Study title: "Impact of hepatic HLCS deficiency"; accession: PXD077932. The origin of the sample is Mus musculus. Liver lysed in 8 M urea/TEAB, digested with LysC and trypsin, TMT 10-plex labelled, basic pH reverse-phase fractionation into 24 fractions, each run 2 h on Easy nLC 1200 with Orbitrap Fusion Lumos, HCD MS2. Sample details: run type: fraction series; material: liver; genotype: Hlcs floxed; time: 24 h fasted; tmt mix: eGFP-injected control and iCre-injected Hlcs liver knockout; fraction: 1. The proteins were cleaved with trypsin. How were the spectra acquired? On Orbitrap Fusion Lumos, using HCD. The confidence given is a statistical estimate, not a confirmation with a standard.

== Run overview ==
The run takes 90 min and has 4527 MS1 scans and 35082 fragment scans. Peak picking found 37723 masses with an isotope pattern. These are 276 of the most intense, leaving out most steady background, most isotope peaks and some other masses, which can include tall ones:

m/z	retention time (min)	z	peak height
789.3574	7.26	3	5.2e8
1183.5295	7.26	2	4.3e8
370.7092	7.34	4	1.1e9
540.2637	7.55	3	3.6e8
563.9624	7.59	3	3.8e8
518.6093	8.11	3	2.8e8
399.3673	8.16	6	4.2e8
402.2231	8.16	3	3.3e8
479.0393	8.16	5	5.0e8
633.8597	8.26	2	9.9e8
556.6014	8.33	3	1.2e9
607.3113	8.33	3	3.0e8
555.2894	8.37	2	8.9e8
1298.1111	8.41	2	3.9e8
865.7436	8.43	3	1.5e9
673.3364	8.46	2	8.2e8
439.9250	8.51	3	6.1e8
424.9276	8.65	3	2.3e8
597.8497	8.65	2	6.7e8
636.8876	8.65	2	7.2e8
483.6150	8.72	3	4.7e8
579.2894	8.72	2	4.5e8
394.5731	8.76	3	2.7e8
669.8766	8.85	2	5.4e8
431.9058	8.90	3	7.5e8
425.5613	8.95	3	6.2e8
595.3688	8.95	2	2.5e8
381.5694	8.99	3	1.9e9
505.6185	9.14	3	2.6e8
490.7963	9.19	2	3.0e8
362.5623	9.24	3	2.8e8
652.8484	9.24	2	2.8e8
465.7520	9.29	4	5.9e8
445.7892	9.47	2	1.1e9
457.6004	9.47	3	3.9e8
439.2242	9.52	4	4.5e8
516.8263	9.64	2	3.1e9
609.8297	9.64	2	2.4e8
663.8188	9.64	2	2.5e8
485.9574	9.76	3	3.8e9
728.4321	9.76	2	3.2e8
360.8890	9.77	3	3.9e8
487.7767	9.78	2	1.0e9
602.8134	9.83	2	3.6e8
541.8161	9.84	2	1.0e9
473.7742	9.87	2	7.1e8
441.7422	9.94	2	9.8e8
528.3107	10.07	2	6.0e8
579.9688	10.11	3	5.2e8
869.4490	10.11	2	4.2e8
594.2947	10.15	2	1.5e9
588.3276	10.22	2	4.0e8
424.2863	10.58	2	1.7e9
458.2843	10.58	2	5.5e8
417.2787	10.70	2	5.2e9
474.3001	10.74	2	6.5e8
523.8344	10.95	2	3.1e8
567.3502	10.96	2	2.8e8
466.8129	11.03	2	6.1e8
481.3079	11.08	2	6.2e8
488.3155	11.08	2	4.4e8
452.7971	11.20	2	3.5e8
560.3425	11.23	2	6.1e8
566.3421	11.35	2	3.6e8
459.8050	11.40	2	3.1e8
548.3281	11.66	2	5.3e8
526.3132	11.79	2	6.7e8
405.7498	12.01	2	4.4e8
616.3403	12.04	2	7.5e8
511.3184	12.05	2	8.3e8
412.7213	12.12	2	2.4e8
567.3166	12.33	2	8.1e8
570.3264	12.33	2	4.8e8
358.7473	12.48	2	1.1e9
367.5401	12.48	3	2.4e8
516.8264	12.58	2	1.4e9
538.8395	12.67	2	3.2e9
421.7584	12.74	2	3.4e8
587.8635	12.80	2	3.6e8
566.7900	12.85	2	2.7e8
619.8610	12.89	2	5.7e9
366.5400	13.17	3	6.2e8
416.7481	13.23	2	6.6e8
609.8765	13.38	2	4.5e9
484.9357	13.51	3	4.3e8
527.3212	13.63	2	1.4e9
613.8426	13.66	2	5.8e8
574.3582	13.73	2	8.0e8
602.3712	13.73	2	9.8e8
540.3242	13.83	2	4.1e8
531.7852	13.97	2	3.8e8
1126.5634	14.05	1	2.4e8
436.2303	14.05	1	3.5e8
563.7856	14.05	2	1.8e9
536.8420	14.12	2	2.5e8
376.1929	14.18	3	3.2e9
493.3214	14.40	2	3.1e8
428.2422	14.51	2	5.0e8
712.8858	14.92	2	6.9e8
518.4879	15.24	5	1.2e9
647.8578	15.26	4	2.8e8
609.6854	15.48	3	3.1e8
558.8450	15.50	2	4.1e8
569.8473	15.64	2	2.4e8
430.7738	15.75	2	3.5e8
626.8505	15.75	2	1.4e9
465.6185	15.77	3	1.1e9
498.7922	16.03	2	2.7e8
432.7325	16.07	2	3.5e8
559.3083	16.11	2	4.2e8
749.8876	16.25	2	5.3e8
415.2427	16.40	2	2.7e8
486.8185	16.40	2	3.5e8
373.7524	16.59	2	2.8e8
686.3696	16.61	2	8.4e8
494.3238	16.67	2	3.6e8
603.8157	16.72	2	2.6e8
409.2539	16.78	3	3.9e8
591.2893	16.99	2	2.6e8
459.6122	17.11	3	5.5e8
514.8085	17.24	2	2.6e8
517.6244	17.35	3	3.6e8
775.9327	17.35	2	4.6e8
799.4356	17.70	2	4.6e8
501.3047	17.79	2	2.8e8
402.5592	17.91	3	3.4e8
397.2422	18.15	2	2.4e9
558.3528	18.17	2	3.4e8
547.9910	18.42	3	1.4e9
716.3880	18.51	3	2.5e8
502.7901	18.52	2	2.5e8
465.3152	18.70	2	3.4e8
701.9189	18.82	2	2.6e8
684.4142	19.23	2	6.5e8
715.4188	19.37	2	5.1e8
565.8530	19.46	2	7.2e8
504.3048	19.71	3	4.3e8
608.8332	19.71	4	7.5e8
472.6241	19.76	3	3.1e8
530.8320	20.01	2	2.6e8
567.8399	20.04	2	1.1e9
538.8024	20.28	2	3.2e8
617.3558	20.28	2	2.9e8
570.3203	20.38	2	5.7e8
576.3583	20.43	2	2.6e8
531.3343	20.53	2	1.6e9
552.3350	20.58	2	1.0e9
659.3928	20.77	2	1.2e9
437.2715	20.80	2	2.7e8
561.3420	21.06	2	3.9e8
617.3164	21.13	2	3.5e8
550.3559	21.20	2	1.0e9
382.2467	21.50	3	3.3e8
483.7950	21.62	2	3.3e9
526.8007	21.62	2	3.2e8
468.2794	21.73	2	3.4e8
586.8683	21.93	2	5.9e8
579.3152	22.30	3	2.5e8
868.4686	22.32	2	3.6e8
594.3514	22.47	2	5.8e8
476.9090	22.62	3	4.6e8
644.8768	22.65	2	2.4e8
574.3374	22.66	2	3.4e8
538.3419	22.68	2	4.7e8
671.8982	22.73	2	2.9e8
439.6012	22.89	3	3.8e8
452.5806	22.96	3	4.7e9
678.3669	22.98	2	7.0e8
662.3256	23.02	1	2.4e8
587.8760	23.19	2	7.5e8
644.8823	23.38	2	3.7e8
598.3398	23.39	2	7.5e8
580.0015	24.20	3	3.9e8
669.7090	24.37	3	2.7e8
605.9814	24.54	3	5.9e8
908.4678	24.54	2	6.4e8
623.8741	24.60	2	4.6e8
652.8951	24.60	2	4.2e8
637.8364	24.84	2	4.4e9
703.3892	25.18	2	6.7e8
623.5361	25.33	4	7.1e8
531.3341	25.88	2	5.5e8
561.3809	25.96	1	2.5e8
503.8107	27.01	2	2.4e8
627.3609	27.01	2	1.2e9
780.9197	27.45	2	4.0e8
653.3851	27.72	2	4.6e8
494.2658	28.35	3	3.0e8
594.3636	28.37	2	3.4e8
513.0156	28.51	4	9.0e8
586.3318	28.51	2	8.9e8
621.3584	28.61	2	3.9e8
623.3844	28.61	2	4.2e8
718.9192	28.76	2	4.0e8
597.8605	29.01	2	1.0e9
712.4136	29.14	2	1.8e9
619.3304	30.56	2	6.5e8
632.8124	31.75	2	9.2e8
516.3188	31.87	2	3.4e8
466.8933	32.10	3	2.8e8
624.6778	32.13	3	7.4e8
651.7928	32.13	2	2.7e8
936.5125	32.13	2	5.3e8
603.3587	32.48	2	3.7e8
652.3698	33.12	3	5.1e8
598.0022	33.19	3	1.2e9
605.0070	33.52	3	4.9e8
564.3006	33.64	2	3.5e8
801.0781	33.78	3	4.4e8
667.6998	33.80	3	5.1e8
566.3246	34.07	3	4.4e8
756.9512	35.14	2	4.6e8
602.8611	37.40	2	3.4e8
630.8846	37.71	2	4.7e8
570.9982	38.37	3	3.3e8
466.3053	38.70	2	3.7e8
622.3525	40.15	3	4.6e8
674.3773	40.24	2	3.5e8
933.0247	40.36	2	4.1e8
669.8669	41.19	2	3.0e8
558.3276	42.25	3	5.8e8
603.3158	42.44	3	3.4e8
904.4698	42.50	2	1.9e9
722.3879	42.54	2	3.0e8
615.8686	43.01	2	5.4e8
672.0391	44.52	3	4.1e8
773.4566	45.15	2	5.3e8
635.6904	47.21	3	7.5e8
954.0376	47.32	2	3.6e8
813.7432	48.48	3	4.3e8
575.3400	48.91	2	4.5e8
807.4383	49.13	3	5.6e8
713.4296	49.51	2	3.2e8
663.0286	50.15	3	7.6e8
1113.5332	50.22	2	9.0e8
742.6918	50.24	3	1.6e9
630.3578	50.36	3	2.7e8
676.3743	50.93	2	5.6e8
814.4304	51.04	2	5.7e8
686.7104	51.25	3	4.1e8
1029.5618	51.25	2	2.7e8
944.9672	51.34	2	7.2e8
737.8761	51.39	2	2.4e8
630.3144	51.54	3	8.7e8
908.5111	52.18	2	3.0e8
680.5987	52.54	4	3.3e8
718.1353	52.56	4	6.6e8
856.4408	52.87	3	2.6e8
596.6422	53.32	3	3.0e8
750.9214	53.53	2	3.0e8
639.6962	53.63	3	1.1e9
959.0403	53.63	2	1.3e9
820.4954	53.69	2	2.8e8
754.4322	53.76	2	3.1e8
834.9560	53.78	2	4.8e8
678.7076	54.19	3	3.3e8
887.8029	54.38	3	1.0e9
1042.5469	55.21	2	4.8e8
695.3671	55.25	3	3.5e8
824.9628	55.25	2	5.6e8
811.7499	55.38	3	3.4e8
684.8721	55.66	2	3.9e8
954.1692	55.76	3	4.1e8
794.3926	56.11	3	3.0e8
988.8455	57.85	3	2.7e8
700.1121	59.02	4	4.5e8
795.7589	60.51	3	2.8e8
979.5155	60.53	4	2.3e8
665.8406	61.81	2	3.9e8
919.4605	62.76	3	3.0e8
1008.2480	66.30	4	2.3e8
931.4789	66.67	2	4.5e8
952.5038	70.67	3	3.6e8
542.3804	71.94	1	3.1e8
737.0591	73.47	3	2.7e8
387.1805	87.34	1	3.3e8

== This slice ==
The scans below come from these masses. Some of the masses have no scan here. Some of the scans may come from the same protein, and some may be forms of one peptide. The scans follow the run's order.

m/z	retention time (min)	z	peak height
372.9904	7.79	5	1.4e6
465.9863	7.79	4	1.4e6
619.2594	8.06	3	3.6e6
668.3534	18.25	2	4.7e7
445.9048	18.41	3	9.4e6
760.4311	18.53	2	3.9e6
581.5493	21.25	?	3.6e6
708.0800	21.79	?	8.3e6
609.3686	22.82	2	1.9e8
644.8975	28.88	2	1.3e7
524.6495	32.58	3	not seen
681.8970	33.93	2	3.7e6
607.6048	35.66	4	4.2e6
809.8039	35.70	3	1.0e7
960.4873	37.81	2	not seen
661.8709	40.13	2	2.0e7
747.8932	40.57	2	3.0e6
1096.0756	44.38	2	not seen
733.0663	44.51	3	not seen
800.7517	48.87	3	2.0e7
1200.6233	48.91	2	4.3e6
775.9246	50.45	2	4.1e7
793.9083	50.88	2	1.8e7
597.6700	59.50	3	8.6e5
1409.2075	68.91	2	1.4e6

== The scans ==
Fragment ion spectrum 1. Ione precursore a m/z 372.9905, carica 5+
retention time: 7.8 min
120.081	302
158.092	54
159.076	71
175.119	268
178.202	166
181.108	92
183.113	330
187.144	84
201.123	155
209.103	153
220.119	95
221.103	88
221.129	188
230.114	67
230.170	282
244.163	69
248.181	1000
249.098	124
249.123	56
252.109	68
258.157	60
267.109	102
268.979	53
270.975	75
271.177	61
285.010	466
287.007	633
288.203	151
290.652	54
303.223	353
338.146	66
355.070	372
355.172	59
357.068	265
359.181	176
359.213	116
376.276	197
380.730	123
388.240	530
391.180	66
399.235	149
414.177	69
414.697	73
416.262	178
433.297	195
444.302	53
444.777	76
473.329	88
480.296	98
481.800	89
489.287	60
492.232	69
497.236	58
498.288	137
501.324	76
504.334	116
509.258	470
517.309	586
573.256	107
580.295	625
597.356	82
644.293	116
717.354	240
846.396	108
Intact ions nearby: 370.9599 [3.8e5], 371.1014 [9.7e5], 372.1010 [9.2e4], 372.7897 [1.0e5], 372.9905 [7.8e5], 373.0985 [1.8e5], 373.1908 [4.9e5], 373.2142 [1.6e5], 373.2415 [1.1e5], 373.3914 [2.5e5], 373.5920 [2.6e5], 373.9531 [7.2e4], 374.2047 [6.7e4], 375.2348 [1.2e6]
Top hit: [TMT6plex]-TGTITTFEHAHNM[Oxidation]R
How sure: probable, 90%
Alternative assignments: n/a
Source protein: Elongation factor 2 (Eef2, P58252)
Explained peaks:
580.295,y5-CH4SO
388.240,b2
509.258,y4-CH4SO
303.223,a1
120.081,Imm-F
230.170,tag ion
175.119,y1
717.354,y6-CH4SO
359.181,y6-CH4SO²⁺
644.293,y5
846.396,y7-CH4SO
573.256,y4
391.180,y6²⁺
489.287,b3
258.157,y2-CH4SO
158.092,y1-NH3

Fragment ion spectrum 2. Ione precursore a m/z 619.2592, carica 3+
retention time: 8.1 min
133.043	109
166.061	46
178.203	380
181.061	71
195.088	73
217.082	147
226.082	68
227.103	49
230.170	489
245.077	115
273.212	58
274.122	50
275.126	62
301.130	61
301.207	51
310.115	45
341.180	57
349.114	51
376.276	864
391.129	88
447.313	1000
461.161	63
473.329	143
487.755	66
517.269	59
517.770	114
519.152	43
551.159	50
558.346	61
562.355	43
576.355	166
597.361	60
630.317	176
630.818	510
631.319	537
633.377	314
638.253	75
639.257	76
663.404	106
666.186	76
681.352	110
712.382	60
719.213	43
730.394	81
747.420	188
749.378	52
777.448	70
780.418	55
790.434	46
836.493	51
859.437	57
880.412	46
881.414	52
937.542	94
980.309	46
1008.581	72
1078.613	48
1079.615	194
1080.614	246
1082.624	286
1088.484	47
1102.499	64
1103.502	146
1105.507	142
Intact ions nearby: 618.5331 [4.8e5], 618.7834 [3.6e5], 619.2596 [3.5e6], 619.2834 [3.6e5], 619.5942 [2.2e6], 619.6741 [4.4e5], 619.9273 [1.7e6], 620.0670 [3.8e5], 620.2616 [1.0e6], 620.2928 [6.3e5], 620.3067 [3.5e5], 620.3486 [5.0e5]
Top hit: DEC[Carbamidomethyl]NM[Oxidation]ENAENGEAK[TMT6plex]
How sure: confident, 99%
Alternative assignments: n/a
Source protein: High mobility group nucleosome-binding domain-containing protein 5 (Hmgn5, Q9JL35)
Explained peaks:
447.313,y2
376.276,y1
230.170,tag ion
633.377,y4
747.420,y5
576.355,y3
217.082,a2
245.077,b2
133.043,Imm-C(cam)
391.129,int. NM[Oxidation]E
730.394,y5-NH3
666.186,b5
558.346,y3-H2O
859.437,y6-NH3
551.159,int. EC[Carbamidomethyl]NM[Oxidation]
980.309,b8
519.152,b4

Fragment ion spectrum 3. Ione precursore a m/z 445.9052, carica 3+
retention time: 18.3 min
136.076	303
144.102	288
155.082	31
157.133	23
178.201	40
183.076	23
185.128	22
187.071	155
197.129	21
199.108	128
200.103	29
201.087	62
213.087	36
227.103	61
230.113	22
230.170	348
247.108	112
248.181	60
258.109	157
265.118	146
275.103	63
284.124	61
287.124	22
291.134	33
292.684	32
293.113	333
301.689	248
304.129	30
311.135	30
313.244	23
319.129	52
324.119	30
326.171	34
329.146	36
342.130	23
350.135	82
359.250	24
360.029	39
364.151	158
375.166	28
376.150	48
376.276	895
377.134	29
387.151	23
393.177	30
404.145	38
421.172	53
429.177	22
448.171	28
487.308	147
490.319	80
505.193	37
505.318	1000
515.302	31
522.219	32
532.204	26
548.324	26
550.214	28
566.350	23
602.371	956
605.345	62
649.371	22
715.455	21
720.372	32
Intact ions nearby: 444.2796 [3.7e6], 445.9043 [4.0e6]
Top hit: AGEYEALPEK[TMT6plex]
How sure: confident, 99%
Alternative assignments: n/a
Source protein: Formimidoyltransferase-cyclodeaminase (Ftcd, Q91XD4)
Explained peaks:
505.318,y2
602.371,y3
376.276,y1
230.170,tag ion
293.113,int. EY
136.076,Imm-Y
301.689,y3²⁺
364.151,int. YEA
258.109,b3
187.071,int. GE
487.308,y2-H2O
265.118,int. EY-CO
199.108,int. PE-CO
350.135,int. GEY
275.103,int. EY-H2O
201.087,int. EA
227.103,int. PE
421.172,b4
522.219,a5
292.684,y3-H2O²⁺
393.177,a4
550.214,b5
532.204,b5-H2O
359.250,y1-NH3
183.076,int. EA-H2O
157.133,int. AL-CO
230.113,a3
185.128,int. AL
715.455,y4

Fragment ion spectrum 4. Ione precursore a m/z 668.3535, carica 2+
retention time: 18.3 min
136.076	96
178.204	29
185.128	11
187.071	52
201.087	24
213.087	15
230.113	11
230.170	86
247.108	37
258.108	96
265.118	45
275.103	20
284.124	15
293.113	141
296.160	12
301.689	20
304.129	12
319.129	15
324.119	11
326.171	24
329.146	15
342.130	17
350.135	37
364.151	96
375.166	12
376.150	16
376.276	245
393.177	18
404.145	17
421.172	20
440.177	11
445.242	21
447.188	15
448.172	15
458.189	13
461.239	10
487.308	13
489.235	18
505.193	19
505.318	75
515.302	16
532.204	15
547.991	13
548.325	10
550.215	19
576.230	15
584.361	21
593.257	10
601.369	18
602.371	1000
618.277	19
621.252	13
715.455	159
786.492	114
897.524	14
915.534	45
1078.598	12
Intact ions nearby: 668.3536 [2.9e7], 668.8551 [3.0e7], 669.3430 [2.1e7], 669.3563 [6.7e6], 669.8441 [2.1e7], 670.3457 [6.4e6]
Same neutral mass as scan 3, in a different charge state and at about the same time. Recurring here: scan 3's b3, b4, b5, y1, y2, y3 and y4.
Top hit: AGEYEALPEK[TMT6plex]
How sure: confident, 99%
Alternative assignments: n/a
Source protein: Formimidoyltransferase-cyclodeaminase (Ftcd, Q91XD4)
Explained peaks:
602.371,y3
376.276,y1
715.455,y4
293.113,int. EY
786.492,y5
258.108,b3
364.151,int. YEA
136.076,Imm-Y
230.170,tag ion
505.318,y2
187.071,int. GE
915.534,y6
265.118,int. EY-CO
350.135,int. GEY
201.087,int. EA
584.361,y3-H2O
275.103,int. EY-H2O
421.172,b4
550.215,b5
393.177,a4
532.204,b5-H2O
897.524,y6-H2O
621.252,b6
487.308,y2-H2O
1078.598,y7
185.128,int. AL
230.113,a3
593.257,a6

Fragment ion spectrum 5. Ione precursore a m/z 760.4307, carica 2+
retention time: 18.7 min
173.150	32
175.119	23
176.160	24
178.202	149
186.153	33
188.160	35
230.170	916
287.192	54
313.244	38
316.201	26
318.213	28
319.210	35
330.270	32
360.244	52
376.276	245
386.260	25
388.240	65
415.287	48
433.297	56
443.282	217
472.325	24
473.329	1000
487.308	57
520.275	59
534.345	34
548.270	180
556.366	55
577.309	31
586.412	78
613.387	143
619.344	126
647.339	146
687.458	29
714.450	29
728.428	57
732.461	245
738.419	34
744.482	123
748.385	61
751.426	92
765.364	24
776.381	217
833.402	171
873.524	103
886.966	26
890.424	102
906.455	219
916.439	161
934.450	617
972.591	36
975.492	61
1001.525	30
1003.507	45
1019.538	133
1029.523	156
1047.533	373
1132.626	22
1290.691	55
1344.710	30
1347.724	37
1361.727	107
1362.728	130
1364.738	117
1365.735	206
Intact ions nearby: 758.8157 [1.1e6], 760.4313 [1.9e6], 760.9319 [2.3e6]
Top hit: [TMT6plex]-GTC[Carbamidomethyl]VEGTIPK[TMT6plex]
How sure: confident, 99%
Alternative assignments: n/a
Source protein: Ubiquitin carboxyl-terminal hydrolase 7 (Usp7, Q6A4J8)
Explained peaks:
473.329,y2
230.170,tag ion
934.450,b7
1047.533,b8
376.276,y1
906.455,a7
776.381,b5
548.270,b3
833.402,b6
916.439,b7-H2O
1029.523,b8-H2O
647.339,b4
1019.538,a8
619.344,a4
744.482,y5
873.524,y6
751.426,precursor-H2O²⁺
586.412,y3
388.240,b2
748.385,a5
520.275,a3
287.192,b1
360.244,a2
972.591,y7
687.458,y4
1132.626,y8

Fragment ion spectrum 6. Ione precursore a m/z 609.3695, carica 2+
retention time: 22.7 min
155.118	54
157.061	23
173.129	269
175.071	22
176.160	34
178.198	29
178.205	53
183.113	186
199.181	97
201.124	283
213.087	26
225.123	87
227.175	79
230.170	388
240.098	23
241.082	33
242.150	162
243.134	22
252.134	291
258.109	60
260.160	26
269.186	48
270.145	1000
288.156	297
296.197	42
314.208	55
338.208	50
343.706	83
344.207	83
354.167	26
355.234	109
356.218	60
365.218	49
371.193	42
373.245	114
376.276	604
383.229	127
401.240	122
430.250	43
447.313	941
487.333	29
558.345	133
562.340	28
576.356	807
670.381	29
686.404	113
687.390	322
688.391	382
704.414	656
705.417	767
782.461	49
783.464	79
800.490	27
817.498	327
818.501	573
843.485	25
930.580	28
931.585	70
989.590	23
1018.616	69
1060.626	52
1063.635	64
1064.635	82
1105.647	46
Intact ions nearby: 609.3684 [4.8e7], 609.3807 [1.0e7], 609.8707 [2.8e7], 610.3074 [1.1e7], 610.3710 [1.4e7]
Top hit: ISSLLQEAK[TMT6plex]
How sure: confident, 99%
Alternative assignments: n/a
Source protein: Formimidoyltransferase-cyclodeaminase (Ftcd, Q91XD4)
Explained peaks:
270.145,b3-H2O
447.313,y2
576.356,y3
704.414,y4
376.276,y1
230.170,tag ion
817.498,y5
687.390,y4-NH3
288.156,b3
201.124,b2
173.129,a2
183.113,b2-H2O
242.150,int. LQ
558.345,y3-H2O
383.229,b4-H2O
401.240,b4
373.245,a4
686.404,y4-H2O
355.234,int. LLQ
199.181,int. LL-CO
343.706,y4-H2O²⁺
227.175,int. LL
258.109,int. QE
314.208,int. SLL
296.197,int. SLL-H2O
371.193,int. LQE
930.580,y6
260.160,a3
240.098,int. QE-H2O
157.061,int. SS-H2O
175.071,int. SS

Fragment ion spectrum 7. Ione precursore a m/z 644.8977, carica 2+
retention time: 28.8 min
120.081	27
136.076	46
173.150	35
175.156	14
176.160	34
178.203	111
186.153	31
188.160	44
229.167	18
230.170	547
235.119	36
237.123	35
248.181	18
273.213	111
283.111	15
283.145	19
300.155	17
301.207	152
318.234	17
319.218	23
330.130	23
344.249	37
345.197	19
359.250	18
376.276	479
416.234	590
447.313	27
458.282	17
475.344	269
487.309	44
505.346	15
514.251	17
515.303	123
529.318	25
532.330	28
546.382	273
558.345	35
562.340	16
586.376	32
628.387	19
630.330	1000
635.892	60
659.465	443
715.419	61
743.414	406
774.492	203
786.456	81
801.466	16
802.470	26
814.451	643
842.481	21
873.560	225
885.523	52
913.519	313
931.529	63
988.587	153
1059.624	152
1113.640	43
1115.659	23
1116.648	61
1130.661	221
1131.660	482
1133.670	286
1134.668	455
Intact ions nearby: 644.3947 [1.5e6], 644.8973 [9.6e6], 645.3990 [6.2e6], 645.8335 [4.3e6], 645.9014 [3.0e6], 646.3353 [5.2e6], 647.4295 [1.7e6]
Top hit: [TMT6plex]-ADVDLAVK[TMT6plex]
How sure: confident, 99%
Alternative assignments: n/a
Source protein: Aldehyde dehydrogenase X, mitochondrial (Aldh1b1, Q9CZS1)
Explained peaks:
630.330,b4
814.451,b6
416.234,b2
230.170,tag ion
376.276,y1
659.465,y4
743.414,b5
913.519,b7
546.382,y3
475.344,y2
873.560,y6
774.492,y5
988.587,y7
301.207,b1
515.303,b3
273.213,a1
786.456,a6
715.419,a5
635.892,precursor-H2O²⁺
885.523,a7
487.309,a3
330.130,int. DVD
359.250,y1-NH3
300.155,int. DLA

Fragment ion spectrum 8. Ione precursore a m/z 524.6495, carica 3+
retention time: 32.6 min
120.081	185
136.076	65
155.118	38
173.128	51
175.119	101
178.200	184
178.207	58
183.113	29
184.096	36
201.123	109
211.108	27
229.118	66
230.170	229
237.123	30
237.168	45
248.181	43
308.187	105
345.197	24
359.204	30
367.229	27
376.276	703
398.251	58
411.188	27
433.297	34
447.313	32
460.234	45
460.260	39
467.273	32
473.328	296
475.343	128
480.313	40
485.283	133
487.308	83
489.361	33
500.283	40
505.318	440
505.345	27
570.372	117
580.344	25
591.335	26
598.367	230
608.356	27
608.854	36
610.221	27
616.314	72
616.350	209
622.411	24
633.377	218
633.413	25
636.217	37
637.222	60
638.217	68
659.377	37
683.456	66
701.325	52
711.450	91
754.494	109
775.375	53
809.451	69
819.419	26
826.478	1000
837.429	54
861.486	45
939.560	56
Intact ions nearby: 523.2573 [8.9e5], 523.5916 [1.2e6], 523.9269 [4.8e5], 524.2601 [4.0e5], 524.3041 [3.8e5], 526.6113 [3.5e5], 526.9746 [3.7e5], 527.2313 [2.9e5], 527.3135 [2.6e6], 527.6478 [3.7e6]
Top hit: RIQSLLDIQEK[TMT6plex]
How sure: confident, 99%
Alternative assignments: n/a
Source protein: Ubiquitin carboxyl-terminal hydrolase 7 (Usp7, Q6A4J8)
Explained peaks:
826.478,b7
376.276,y1
505.318,y2
598.367,b5
230.170,tag ion
633.377,y3
616.350,y3-NH3
485.283,b4
570.372,a5
201.123,int. SL
308.187,y3-H2O²⁺
711.450,b6
487.308,y2-H2O
809.451,b7-NH3
229.118,int. LD
683.456,a6
398.251,b3
939.560,b8
173.128,int. SL-CO
861.486,y5
467.273,b4-H2O
183.113,int. SL-H2O

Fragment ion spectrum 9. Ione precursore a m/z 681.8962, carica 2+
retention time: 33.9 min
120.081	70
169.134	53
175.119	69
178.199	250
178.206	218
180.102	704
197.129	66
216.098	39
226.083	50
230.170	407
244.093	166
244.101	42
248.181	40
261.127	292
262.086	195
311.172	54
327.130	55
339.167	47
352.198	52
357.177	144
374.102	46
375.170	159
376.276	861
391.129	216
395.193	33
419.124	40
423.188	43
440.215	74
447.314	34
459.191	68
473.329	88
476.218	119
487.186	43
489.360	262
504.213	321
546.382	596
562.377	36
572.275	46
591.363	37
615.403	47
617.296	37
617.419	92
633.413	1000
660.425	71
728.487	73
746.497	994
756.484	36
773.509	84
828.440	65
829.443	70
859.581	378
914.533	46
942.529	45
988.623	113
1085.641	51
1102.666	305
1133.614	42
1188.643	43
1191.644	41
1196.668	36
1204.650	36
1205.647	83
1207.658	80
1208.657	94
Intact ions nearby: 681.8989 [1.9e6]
Top hit: IM[Oxidation]NEILSGIK[TMT6plex]
How sure: confident, 99%
Alternative assignments: n/a
Source protein: ATP-binding cassette sub-family C member 2 (Abcc2, Q8VI47)
Explained peaks:
633.413,y4
746.497,y5
376.276,y1
546.382,y3
230.170,tag ion
859.581,y6
504.213,b4
1102.666,y8
261.127,b2
489.360,y2
391.129,int. M[Oxidation]NE
262.086,int. M[Oxidation]N
244.093,int. NE
375.170,b3
357.177,int. NEI
476.218,a4
988.623,y7
440.215,b4-CH4SO
728.487,y5-H2O
197.129,b2-CH4SO
311.172,b3-CH4SO
1085.641,y8-NH3
226.083,int. NE-H2O
339.167,int. NEI-H2O
615.403,y4-H2O
487.186,b4-NH3
216.098,int. NE-CO
617.296,b5

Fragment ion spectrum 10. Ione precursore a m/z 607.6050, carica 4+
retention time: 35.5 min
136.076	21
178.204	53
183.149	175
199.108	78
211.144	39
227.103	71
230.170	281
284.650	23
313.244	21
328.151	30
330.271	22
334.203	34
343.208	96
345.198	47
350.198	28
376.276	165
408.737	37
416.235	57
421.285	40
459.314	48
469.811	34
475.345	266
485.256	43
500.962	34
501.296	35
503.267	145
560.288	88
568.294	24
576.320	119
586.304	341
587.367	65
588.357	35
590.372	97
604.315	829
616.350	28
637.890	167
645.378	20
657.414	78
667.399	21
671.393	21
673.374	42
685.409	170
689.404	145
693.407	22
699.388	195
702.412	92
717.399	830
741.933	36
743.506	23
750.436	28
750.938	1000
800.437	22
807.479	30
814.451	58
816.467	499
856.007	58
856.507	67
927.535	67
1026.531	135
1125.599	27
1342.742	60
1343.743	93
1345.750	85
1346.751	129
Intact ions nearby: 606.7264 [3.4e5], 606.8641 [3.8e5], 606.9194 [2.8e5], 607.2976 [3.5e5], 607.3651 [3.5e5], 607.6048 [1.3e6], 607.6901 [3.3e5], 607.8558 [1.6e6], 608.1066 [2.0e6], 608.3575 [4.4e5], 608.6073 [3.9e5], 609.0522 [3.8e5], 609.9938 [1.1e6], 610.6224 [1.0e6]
Top hit: [TMT6plex]-DASTIPIPETK[TMT6plex]PEDVK[TMT6plex]
How sure: confident, 99%
Alternative assignments: n/a
Source protein: High mobility group nucleosome-binding domain-containing protein 5 (Hmgn5, Q9JL35)
Explained peaks:
750.938,y9²⁺
717.399,b5
604.315,b4
816.467,y5
586.304,b4-H2O
230.170,tag ion
475.345,y2
699.388,b5-H2O
183.149,int. IP-CO
685.409,int. PETK[TMT6plex]
637.890,y7²⁺
376.276,y1
503.267,b3
689.404,a5
576.320,a4
590.372,y3
702.412,y8²⁺
199.108,int. PE-CO
227.103,int. PE
856.507,y11²⁺ isotope
927.535,b7
587.367,y6²⁺
856.007,y11²⁺
814.451,b6
416.235,b2
459.314,int. TK[TMT6plex]
345.198,b1
485.256,b3-H2O
421.285,int. IPIP
211.144,int. IP
408.737,y5²⁺
741.933,y9-H2O²⁺
501.296,y9³⁺ isotope
588.357,int. ETK[TMT6plex]
500.962,y9³⁺
807.479,y10²⁺
328.151,int. PET
693.407,y8-H2O²⁺
671.393,y14³⁺

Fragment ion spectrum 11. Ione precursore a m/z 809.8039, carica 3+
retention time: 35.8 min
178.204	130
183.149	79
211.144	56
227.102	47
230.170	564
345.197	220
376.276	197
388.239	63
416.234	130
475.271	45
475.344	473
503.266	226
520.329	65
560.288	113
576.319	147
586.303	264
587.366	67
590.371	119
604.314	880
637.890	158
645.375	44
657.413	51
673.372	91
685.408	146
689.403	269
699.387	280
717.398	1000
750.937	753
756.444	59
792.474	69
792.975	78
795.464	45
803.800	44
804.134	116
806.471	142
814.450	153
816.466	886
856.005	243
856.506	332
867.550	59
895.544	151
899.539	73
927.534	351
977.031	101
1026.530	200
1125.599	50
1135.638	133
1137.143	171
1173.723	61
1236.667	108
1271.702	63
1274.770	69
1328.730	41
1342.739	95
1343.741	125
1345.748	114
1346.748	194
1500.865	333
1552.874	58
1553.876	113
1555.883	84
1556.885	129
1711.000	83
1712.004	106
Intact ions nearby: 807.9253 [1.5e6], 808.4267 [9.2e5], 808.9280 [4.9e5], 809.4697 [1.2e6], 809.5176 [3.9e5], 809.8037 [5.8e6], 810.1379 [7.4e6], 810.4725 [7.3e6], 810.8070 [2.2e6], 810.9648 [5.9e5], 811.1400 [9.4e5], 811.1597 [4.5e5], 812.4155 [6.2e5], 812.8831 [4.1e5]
The same neutral mass as scan 10, in a different charge state and at about the same time. Shared peaks include scan 10's y1, y2, y3, y5, y6²⁺, y7²⁺, y9²⁺ and y11²⁺.
Top hit: [TMT6plex]-DASTIPIPETK[TMT6plex]PEDVK[TMT6plex]
How sure: confident, 99%
Alternative assignments: n/a
Source protein: High mobility group nucleosome-binding domain-containing protein 5 (Hmgn5, Q9JL35)
Explained peaks:
717.398,b5
816.466,y5
604.314,b4
750.937,y9²⁺
230.170,tag ion
475.344,y2
927.534,b7
1500.865,y9
856.506,y11²⁺ isotope
699.387,b5-H2O
689.403,a5
586.303,b4-H2O
856.005,y11²⁺
503.266,b3
345.197,b1
376.276,y1
637.890,y7²⁺
814.450,b6
895.544,int. PIPETK[TMT6plex]
576.319,a4
685.408,int. PETK[TMT6plex]
806.471,b11²⁺
416.234,b2
590.371,y3
804.134,precursor-NH3³⁺
1236.667,b10-H2O
1712.004,y11 isotope
977.031,b14²⁺
1711.000,y11
183.149,int. IP-CO
899.539,a7
1274.770,y7
587.366,y6²⁺
388.239,a2
1173.723,y6
211.144,int. IP
227.102,int. PE
475.271,a3
803.800,precursor-H2O³⁺

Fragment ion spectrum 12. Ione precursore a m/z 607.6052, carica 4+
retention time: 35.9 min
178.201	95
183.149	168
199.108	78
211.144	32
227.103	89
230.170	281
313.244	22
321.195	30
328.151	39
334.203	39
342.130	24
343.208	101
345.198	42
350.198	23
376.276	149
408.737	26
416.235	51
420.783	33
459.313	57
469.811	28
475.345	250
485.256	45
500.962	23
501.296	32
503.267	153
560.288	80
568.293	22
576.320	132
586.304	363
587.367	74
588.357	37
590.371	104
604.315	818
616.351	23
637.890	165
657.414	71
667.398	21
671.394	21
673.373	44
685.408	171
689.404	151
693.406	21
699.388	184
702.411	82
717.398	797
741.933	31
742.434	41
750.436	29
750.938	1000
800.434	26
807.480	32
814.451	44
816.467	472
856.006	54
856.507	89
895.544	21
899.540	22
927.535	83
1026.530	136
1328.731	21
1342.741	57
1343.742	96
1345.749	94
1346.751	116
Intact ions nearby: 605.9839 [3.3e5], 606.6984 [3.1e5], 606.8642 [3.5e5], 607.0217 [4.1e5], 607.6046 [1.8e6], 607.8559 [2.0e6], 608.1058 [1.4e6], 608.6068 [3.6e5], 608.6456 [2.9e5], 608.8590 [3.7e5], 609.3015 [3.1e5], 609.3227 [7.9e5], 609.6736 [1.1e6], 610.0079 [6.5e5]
The same precursor as scan 10 and at about the same time. The peaks in common include scan 10's y6²⁺, y7²⁺, y8²⁺, y9²⁺, y9³⁺, y10²⁺, y11²⁺ and y14³⁺.
Top hit: [TMT6plex]-DASTIPIPETK[TMT6plex]PEDVK[TMT6plex]
How sure: confident, 99%
Alternative assignments: n/a
Source protein: High mobility group nucleosome-binding domain-containing protein 5 (Hmgn5, Q9JL35)
Explained peaks:
750.938,y9²⁺
604.315,b4
717.398,b5
816.467,y5
586.304,b4-H2O
230.170,tag ion
475.345,y2
699.388,b5-H2O
685.408,int. PETK[TMT6plex]
183.149,int. IP-CO
637.890,y7²⁺
503.267,b3
689.404,a5
376.276,y1
576.320,a4
590.371,y3
856.507,y11²⁺ isotope
227.103,int. PE
927.535,b7
702.411,y8²⁺
199.108,int. PE-CO
587.367,y6²⁺
459.313,int. TK[TMT6plex]
856.006,y11²⁺
416.235,b2
485.256,b3-H2O
814.451,b6
345.198,b1
742.434,y9-H2O²⁺ isotope
328.151,int. PET
588.357,int. ETK[TMT6plex]
807.480,y10²⁺
501.296,y9³⁺ isotope
211.144,int. IP
741.933,y9-H2O²⁺
408.737,y5²⁺
342.130,int. PED
500.962,y9³⁺
899.540,a7
671.394,y14³⁺
693.406,y8-H2O²⁺
895.544,int. PIPETK[TMT6plex]

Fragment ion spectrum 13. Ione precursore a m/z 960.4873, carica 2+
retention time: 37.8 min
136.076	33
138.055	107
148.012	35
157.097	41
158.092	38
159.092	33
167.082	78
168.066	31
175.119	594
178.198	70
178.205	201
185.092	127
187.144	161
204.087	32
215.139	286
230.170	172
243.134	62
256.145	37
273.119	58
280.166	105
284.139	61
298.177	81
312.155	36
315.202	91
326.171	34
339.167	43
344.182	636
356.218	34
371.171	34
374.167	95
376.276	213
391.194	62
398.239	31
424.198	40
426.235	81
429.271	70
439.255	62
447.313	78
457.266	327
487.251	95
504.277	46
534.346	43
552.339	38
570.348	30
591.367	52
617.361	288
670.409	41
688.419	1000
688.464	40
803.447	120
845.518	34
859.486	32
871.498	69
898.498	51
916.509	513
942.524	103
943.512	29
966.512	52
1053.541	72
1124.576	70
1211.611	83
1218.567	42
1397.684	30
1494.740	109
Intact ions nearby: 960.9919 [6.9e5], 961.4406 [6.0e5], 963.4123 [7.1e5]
Top hit: no confident match

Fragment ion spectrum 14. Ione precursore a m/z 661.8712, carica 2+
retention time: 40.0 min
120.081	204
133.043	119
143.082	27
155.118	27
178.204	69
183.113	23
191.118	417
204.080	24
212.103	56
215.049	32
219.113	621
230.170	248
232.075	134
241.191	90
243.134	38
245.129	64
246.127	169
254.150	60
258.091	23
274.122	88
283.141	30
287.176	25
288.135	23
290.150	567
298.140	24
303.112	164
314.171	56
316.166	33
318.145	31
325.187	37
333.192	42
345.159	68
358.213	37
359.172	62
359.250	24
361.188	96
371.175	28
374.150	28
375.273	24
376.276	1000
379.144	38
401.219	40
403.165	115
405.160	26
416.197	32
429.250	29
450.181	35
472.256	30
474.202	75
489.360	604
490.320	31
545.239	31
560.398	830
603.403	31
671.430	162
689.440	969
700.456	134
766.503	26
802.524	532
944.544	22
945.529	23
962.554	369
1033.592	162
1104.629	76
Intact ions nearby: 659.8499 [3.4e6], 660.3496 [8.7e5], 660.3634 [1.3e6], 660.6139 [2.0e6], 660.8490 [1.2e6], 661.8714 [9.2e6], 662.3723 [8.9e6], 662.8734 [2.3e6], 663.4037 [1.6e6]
Top hit: AFAAC[Carbamidomethyl]LEAIK[TMT6plex]
How sure: confident, 99%
Alternative assignments: n/a
Source protein: Formimidoyltransferase-cyclodeaminase (Ftcd, Q91XD4)
Explained peaks:
376.276,y1
689.440,y4
560.398,y3
219.113,b2
489.360,y2
290.150,b3
802.524,y5
191.118,a2
962.554,y6
230.170,tag ion
120.081,Imm-F
246.127,int. C[Carbamidomethyl]L-CO
303.112,int. AAC[Carbamidomethyl]
1033.592,y7
671.430,y4-H2O
232.075,int. AC[Carbamidomethyl]
133.043,Imm-C(cam)
403.165,int. C[Carbamidomethyl]LE
361.188,b4
274.122,int. C[Carbamidomethyl]L
1104.629,y8
474.202,int. AC[Carbamidomethyl]LE
345.159,int. AC[Carbamidomethyl]L
314.171,int. LEA
333.192,a4
243.134,int. LE
450.181,int. FAAC[Carbamidomethyl]
416.197,int. AAC[Carbamidomethyl]L
143.082,int. AA
204.080,int. AC[Carbamidomethyl]-CO
359.250,y1-NH3
945.529,y6-NH3
944.544,y6-H2O

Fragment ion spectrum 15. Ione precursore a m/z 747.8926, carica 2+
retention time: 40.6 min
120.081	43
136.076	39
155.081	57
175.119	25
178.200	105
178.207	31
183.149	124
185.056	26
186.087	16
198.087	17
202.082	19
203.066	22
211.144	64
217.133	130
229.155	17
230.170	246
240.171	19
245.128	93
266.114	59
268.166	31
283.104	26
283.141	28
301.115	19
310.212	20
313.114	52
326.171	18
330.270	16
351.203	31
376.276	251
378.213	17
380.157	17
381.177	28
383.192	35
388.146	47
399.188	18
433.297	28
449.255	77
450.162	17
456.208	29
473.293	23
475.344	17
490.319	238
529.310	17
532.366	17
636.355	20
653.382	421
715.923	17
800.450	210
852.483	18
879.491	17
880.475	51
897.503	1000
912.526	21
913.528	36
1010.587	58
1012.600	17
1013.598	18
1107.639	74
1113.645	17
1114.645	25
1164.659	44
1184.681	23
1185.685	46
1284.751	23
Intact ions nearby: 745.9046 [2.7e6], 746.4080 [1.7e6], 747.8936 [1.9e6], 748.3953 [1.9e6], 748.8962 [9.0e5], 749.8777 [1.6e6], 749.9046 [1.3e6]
Top hit: DSQGPLPFYNK[TMT6plex]
How sure: confident, 99%
Alternative assignments: n/a
Source protein: Mitochondrial dicarboxylate carrier (Slc25a10, Q9QZD8)
Explained peaks:
897.503,y5
653.382,y3
376.276,y1
230.170,tag ion
490.319,y2
800.450,y4
217.133,int. PF-CO
183.149,int. PL-CO
245.128,int. PF
449.255,y5²⁺
1107.639,y7
211.144,int. PL
1010.587,y6
155.081,int. GP
313.114,b3-H2O
880.475,y5-NH3
388.146,b4
1164.659,y8
120.081,Imm-F
136.076,Imm-Y
268.166,int. GPL
283.141,int. QGP
185.056,b2-H2O
473.293,y2-NH3
203.066,b2
636.355,y3-NH3
186.087,int. QG

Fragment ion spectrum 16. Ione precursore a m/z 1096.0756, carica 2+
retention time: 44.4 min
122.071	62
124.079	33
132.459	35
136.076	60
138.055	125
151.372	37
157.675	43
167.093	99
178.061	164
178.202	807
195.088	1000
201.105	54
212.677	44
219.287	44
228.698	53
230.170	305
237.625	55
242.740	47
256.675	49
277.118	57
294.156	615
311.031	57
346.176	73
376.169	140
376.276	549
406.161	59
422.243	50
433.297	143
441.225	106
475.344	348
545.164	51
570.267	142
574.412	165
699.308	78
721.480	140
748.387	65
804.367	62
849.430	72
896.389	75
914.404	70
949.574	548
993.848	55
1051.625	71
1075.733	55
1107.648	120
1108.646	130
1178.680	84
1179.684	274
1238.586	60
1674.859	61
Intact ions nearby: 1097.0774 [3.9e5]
Top hit: GHVFEESQVAGTPMFVVK[TMT6plex]
How sure: confident, 99%
Alternative assignments: n/a
Source protein: Elongation factor 2 (Eef2, P58252)
Explained peaks:
195.088,b2
294.156,b3
376.276,y1
949.574,y6
475.344,y2
230.170,tag ion
574.412,y3
570.267,b5
721.480,y4
376.169,int. PMF
1108.646,y8 isotope
1107.648,y8
441.225,b4
167.093,a2
1178.680,y9
699.308,b6
896.389,b8-H2O
914.404,b8
406.161,int. FEE
277.118,int. FE

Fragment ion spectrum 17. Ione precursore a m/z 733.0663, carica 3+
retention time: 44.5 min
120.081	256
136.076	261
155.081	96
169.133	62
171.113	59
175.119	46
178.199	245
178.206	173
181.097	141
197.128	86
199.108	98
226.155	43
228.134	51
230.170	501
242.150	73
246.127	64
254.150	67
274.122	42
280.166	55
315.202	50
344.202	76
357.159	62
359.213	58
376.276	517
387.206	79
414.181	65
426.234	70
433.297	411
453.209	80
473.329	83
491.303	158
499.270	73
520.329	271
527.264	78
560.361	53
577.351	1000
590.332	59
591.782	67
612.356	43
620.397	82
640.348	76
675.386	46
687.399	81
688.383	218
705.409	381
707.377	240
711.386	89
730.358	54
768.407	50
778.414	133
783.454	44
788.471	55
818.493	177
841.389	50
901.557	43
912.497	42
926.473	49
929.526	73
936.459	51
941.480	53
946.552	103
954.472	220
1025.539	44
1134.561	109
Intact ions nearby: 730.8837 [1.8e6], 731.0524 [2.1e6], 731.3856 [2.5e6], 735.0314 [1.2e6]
Top hit: GPVC[Carbamidomethyl]LLAGGEPTVQLQGSGK[TMT6plex]
How sure: confident, 99%
Alternative assignments: n/a
Source protein: Glycerate kinase (Glyctk, Q8QZY2)
Explained peaks:
577.351,y4
376.276,y1
230.170,tag ion
433.297,y2
705.409,y5
520.329,y3
954.472,b10
688.383,y5-NH3
818.493,y6
181.097,int. PT-H2O
1134.561,b12-H2O
946.552,y7
199.108,int. PT
155.081,b2
711.386,b7
197.128,int. PV
687.399,y5-H2O
387.206,int. C[Carbamidomethyl]LL
527.264,b5
344.202,y5-H2O²⁺
640.348,b6
929.526,y7-NH3
499.270,a5
242.150,int. QL
426.234,int. PTVQ
254.150,b3
414.181,b4
246.127,int. C[Carbamidomethyl]L-CO
169.133,int. PV-CO
357.159,int. PVC[Carbamidomethyl]
171.113,int. PT-CO
936.459,b10-H2O
228.134,int. VQ
768.407,b8
926.473,a10
612.356,a6
226.155,a3
274.122,int. C[Carbamidomethyl]L

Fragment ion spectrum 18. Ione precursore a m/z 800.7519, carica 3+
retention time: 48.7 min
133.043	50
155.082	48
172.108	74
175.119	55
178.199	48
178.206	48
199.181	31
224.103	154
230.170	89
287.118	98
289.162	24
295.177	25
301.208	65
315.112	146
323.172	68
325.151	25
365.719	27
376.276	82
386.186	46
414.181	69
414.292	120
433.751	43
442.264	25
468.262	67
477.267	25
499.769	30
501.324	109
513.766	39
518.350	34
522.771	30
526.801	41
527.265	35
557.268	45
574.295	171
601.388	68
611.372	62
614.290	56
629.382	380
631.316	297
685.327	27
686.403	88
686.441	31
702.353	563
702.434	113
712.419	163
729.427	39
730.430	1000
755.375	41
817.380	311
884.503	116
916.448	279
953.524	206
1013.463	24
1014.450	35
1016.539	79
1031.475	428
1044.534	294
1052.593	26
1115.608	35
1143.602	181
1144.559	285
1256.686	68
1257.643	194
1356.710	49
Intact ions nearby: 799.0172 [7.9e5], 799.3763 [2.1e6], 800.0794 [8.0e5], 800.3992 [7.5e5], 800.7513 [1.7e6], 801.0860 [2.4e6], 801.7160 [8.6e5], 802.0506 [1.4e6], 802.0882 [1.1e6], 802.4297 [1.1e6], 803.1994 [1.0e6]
Top hit: [TMT6plex]-AISQTPGC[Carbamidomethyl]VLLDVDAGPSTNR
How sure: confident, 99%
Alternative assignments: n/a
Source protein: Formimidoyltransferase-cyclodeaminase (Ftcd, Q91XD4)
Explained peaks:
730.430,b5
702.353,y7
1031.475,y10
629.382,b4
817.380,y8
631.316,y6
1044.534,b8
1144.559,y11
916.448,y9
1257.643,y12
1143.602,b9
574.295,y5
712.419,b5-H2O
315.112,int. PGC[Carbamidomethyl]
414.292,b2
884.503,b7
702.434,a5
501.324,b3
230.170,tag ion
1016.539,a8
414.181,int. PGC[Carbamidomethyl]V
601.388,a4
1256.686,b10
301.208,b1
611.372,b4-H2O
614.290,y6-NH3
175.119,y1
133.043,Imm-C(cam)
1356.710,y13
155.082,int. PG
557.268,y5-NH3
527.265,int. PGC[Carbamidomethyl]VL
1115.608,a9
1014.450,y10-NH3
685.327,y7-NH3
289.162,y2
1013.463,y10-H2O

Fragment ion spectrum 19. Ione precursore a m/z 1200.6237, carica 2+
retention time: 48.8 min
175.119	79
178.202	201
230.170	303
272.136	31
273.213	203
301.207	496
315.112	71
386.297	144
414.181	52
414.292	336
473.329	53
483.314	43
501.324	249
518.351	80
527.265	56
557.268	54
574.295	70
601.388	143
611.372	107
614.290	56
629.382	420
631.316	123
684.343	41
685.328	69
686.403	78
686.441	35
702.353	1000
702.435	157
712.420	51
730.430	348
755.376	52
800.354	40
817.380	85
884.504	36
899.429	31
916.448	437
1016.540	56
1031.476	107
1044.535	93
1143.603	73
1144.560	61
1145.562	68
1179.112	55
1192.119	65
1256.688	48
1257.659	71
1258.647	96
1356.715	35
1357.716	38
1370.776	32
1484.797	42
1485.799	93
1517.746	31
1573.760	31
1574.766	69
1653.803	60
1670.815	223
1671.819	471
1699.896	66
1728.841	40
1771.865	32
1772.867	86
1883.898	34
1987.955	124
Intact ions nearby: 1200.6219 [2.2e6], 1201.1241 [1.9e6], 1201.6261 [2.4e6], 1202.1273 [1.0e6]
Same neutral mass as scan 18, at another charge and at about the same time. Recurring here: that scan's y5, y6, y7, y8, y9, y10, y11 and y13.
Top hit: [TMT6plex]-AISQTPGC[Carbamidomethyl]VLLDVDAGPSTNR
How sure: confident, 99%
Alternative assignments: n/a
Source protein: Formimidoyltransferase-cyclodeaminase (Ftcd, Q91XD4)
Explained peaks:
702.353,y7
301.207,b1
916.448,y9
629.382,b4
730.430,b5
414.292,b2
230.170,tag ion
501.324,b3
1670.815,y16
273.213,a1
702.435,a5
386.297,a2
601.388,a4
631.316,y6
611.372,b4-H2O
1031.476,y10
1044.535,b8
817.380,y8
175.119,y1
1143.603,b9
315.112,int. PGC[Carbamidomethyl]
574.295,y5
685.328,y7-NH3
1145.562,y11 isotope
1192.119,precursor-NH3²⁺
1144.560,y11
1653.803,y16-NH3
614.290,y6-NH3
527.265,int. PGC[Carbamidomethyl]VL
1016.540,a8
557.268,y5-NH3
473.329,a3
414.181,int. PGC[Carbamidomethyl]V
712.420,b5-H2O
1256.688,b10
483.314,b3-H2O
1484.797,b12
684.343,y7-H2O
800.354,y8-NH3
1357.716,y13 isotope
884.504,b7
1356.715,y13
1771.865,y17
899.429,y9-NH3
272.136,y2-NH3
1573.760,y15

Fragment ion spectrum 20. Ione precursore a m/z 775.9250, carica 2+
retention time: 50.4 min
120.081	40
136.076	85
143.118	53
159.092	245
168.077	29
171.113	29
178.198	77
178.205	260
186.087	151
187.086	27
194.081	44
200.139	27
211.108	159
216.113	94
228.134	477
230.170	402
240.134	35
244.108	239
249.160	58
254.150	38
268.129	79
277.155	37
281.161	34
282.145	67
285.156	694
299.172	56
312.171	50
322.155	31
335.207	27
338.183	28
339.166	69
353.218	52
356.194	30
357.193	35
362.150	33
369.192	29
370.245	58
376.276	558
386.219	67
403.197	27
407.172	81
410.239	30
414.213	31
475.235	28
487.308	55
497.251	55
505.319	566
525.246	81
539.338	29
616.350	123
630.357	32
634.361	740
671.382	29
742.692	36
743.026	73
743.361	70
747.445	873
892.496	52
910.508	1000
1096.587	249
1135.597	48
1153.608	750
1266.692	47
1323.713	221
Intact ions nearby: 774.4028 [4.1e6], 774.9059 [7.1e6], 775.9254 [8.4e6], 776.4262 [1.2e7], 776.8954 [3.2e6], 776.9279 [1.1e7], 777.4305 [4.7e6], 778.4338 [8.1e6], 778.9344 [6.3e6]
Top hit: VQGIGWYLEEK[TMT6plex]
How sure: confident, 99%
Alternative assignments: n/a
Source protein: Formimidoyltransferase-cyclodeaminase (Ftcd, Q91XD4)
Explained peaks:
910.508,y5
747.445,y4
1153.608,y7
634.361,y3
285.156,b3
505.319,y2
376.276,y1
228.134,b2
230.170,tag ion
1096.587,y6
159.092,Imm-W
244.108,int. GW
1323.713,y9
211.108,b2-NH3
186.087,int. QG
616.350,y3-H2O
216.113,int. GW-CO
136.076,Imm-Y
407.172,int. GWY
268.129,b3-NH3
249.160,int. YL-CO
299.172,int. QGI
487.308,y2-H2O
143.118,int. GI-CO
892.496,y5-H2O
1135.597,y7-H2O
1266.692,y8
277.155,int. YL
357.193,int. IGW
414.213,int. GIGW
356.194,int. QGIG
171.113,int. GI
200.139,a2

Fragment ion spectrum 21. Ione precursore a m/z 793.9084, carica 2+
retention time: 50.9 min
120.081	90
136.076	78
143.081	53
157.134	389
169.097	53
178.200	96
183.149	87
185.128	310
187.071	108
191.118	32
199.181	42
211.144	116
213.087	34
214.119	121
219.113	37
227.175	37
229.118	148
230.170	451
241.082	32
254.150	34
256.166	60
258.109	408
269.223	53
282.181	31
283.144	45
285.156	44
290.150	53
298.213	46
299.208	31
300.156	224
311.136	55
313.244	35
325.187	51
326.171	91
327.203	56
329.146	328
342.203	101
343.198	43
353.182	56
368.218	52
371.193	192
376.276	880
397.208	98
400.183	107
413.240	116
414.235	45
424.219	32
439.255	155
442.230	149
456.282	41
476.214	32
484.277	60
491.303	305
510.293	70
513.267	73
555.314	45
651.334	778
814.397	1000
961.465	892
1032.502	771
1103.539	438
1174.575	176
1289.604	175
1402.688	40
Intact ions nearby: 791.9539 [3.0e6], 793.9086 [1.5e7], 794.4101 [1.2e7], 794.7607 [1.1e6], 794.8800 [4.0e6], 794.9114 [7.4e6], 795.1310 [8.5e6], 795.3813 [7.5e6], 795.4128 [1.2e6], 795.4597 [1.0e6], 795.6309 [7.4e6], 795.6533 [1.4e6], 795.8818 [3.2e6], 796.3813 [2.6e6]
Top hit: ALLDAAAFYC[Carbamidomethyl]DK[TMT6plex]
How sure: confident, 99%
Alternative assignments: n/a
Source protein: Formimidoyltransferase-cyclodeaminase (Ftcd, Q91XD4)
Explained peaks:
814.397,y4
961.465,y5
376.276,y1
651.334,y3
1032.502,y6
230.170,tag ion
1103.539,y7
258.109,int. DAA
157.134,a2
329.146,int. DAAA
185.128,b2
491.303,y2
300.156,int. LDA
371.193,int. LDAA
1174.575,y8
1289.604,y9
229.118,int. LD
214.119,int. AAA
413.240,b4
187.071,int. DA
342.203,int. LLD
120.081,Imm-F
136.076,Imm-Y
484.277,b5
290.150,int. AAF
143.081,int. AA
298.213,b3
555.314,b6
199.181,int. LL-CO
456.282,a5
1402.688,y10
219.113,int. AF
227.175,int. LL
191.118,int. AF-CO

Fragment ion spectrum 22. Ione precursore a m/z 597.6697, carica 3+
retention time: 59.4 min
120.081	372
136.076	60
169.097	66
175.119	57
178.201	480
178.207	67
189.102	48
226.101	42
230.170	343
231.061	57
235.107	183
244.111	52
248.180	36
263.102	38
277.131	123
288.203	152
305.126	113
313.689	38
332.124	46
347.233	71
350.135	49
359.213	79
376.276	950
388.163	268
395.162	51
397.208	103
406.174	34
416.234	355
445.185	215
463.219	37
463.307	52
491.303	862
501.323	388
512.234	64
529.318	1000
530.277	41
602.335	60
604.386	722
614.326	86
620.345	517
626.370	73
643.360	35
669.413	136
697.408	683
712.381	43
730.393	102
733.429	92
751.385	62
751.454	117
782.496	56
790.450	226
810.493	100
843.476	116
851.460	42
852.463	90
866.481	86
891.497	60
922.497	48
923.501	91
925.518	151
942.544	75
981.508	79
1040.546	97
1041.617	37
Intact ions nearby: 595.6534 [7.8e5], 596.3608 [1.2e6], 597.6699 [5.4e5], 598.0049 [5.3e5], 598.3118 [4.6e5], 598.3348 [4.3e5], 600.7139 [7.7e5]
Top hit: [TMT6plex]-EGIPALDN[Deamidated]FLDK[TMT6plex]
How sure: confident, 99%
Alternative assignments: n/a
Source protein: Elongation factor 2 (Eef2, P58252)
Explained peaks:
529.318,b3
376.276,y1
491.303,y2
604.386,y3
697.408,b5
501.323,a3
120.081,Imm-F
416.234,b2
230.170,tag ion
235.107,int. N[Deamidated]F-CO
925.518,b7
669.413,a5
751.454,y4
397.208,int. PALD
810.493,b6
1040.546,b8
866.481,y5
981.508,y6
359.213,b1
626.370,b4
169.097,int. PA
512.234,int. PALDN[Deamidated]
231.061,int. DN[Deamidated]
782.496,a6
263.102,int. N[Deamidated]F

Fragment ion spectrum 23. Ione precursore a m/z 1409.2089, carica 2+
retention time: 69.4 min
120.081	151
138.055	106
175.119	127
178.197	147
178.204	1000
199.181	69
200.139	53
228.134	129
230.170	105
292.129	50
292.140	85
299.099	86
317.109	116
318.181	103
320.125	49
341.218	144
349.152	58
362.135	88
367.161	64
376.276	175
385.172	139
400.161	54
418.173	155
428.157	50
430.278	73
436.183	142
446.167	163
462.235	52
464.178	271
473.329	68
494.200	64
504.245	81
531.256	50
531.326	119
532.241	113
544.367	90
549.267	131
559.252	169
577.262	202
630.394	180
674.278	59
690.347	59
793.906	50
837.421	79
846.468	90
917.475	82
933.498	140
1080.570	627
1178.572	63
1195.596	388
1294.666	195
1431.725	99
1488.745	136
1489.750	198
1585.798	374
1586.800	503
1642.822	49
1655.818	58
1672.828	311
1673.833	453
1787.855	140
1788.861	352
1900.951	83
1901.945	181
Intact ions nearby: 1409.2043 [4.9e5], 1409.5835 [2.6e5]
Top hit: DGSGFLINLIDSPGHVDFSSEVTAALR
How sure: confident, 99%
Alternative assignments: n/a
Source protein: Elongation factor 2 (Eef2, P58252)
Explained peaks:
1080.570,y10
1586.800,y15 isotope
1673.833,y16 isotope
1195.596,y11
1585.798,y15
1672.828,y16
464.178,b5
577.262,b6
1489.750,y14 isotope
1294.666,y12
1901.945,y18 isotope
630.394,y6
559.252,b6-H2O
446.167,b5-H2O
120.081,Imm-F
341.218,int. LIN
436.183,a5
933.498,y9
1787.855,y17
1488.745,y14
549.267,a6
228.134,int. IN
175.119,y1
531.326,y5
317.109,b4
318.181,int. GFL
1431.725,y13
846.468,y8
299.099,b4-H2O
292.140,int. PGH
1900.951,y18
917.475,b9
430.278,y4
1178.572,y11-NH3
690.347,b7
349.152,int. GSGF
1655.818,y16-NH3
200.139,int. IN-CO
292.129,int. SGF

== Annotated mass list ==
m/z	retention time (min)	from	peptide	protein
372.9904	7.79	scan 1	[TMT6plex]-TGTITTFEHAHNM[Oxidation]R	Eef2
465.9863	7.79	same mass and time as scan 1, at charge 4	[TMT6plex]-TGTITTFEHAHNM[Oxidation]R	Eef2
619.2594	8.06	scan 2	DEC[Carbamidomethyl]NM[Oxidation]ENAENGEAK[TMT6plex]	Hmgn5
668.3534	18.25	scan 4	AGEYEALPEK[TMT6plex]	Ftcd
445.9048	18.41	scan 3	AGEYEALPEK[TMT6plex]	Ftcd
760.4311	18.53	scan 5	[TMT6plex]-GTC[Carbamidomethyl]VEGTIPK[TMT6plex]	Usp7
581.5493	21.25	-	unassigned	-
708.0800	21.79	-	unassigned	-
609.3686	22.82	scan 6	ISSLLQEAK[TMT6plex]	Ftcd
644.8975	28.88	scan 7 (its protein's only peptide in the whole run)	[TMT6plex]-ADVDLAVK[TMT6plex]	Aldh1b1 (rests on one peptide)
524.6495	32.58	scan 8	RIQSLLDIQEK[TMT6plex]	Usp7
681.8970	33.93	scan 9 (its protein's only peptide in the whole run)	IM[Oxidation]NEILSGIK[TMT6plex]	Abcc2 (rests on one peptide)
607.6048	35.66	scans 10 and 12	[TMT6plex]-DASTIPIPETK[TMT6plex]PEDVK[TMT6plex]	Hmgn5
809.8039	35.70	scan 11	[TMT6plex]-DASTIPIPETK[TMT6plex]PEDVK[TMT6plex]	Hmgn5
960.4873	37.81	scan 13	unassigned	-
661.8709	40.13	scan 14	AFAAC[Carbamidomethyl]LEAIK[TMT6plex]	Ftcd
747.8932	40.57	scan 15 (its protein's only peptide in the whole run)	DSQGPLPFYNK[TMT6plex]	Slc25a10 (rests on one peptide)
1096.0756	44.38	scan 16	GHVFEESQVAGTPMFVVK[TMT6plex]	Eef2
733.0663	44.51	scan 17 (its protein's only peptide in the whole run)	GPVC[Carbamidomethyl]LLAGGEPTVQLQGSGK[TMT6plex]	Glyctk (rests on one peptide)
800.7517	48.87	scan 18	[TMT6plex]-AISQTPGC[Carbamidomethyl]VLLDVDAGPSTNR	Ftcd
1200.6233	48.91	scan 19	[TMT6plex]-AISQTPGC[Carbamidomethyl]VLLDVDAGPSTNR	Ftcd
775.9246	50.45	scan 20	VQGIGWYLEEK[TMT6plex]	Ftcd
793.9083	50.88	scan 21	ALLDAAAFYC[Carbamidomethyl]DK[TMT6plex]	Ftcd
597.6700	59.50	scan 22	[TMT6plex]-EGIPALDN[Deamidated]FLDK[TMT6plex]	Eef2
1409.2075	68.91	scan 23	DGSGFLINLIDSPGHVDFSSEVTAALR	Eef2

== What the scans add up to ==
- Scans 1, 16, 22 and 23: 4 peptides of Elongation factor 2 (Eef2, P58252). These scans cover residues 94-120, 482-495, 768-785 and 846-857 of its 858 residues.
- Scans 2, 10, 11 and 12: 2 peptides of High mobility group nucleosome-binding domain-containing protein 5 (Hmgn5, Q9JL35). These scans cover residues 54-83 of its 406 residues.
- Scans 3, 4, 6, 14, 18, 19, 20 and 21: 6 peptides of Formimidoyltransferase-cyclodeaminase (Ftcd, Q91XD4). These scans cover residues 26-46, 143-152, 219-229, 277-288, 415-424 and 518-526 of its 541 residues.
- Scans 5 and 8: 2 peptides of Ubiquitin carboxyl-terminal hydrolase 7 (Usp7, Q6A4J8). These scans cover residues 314-323 and 1024-1034 of its 1103 residues.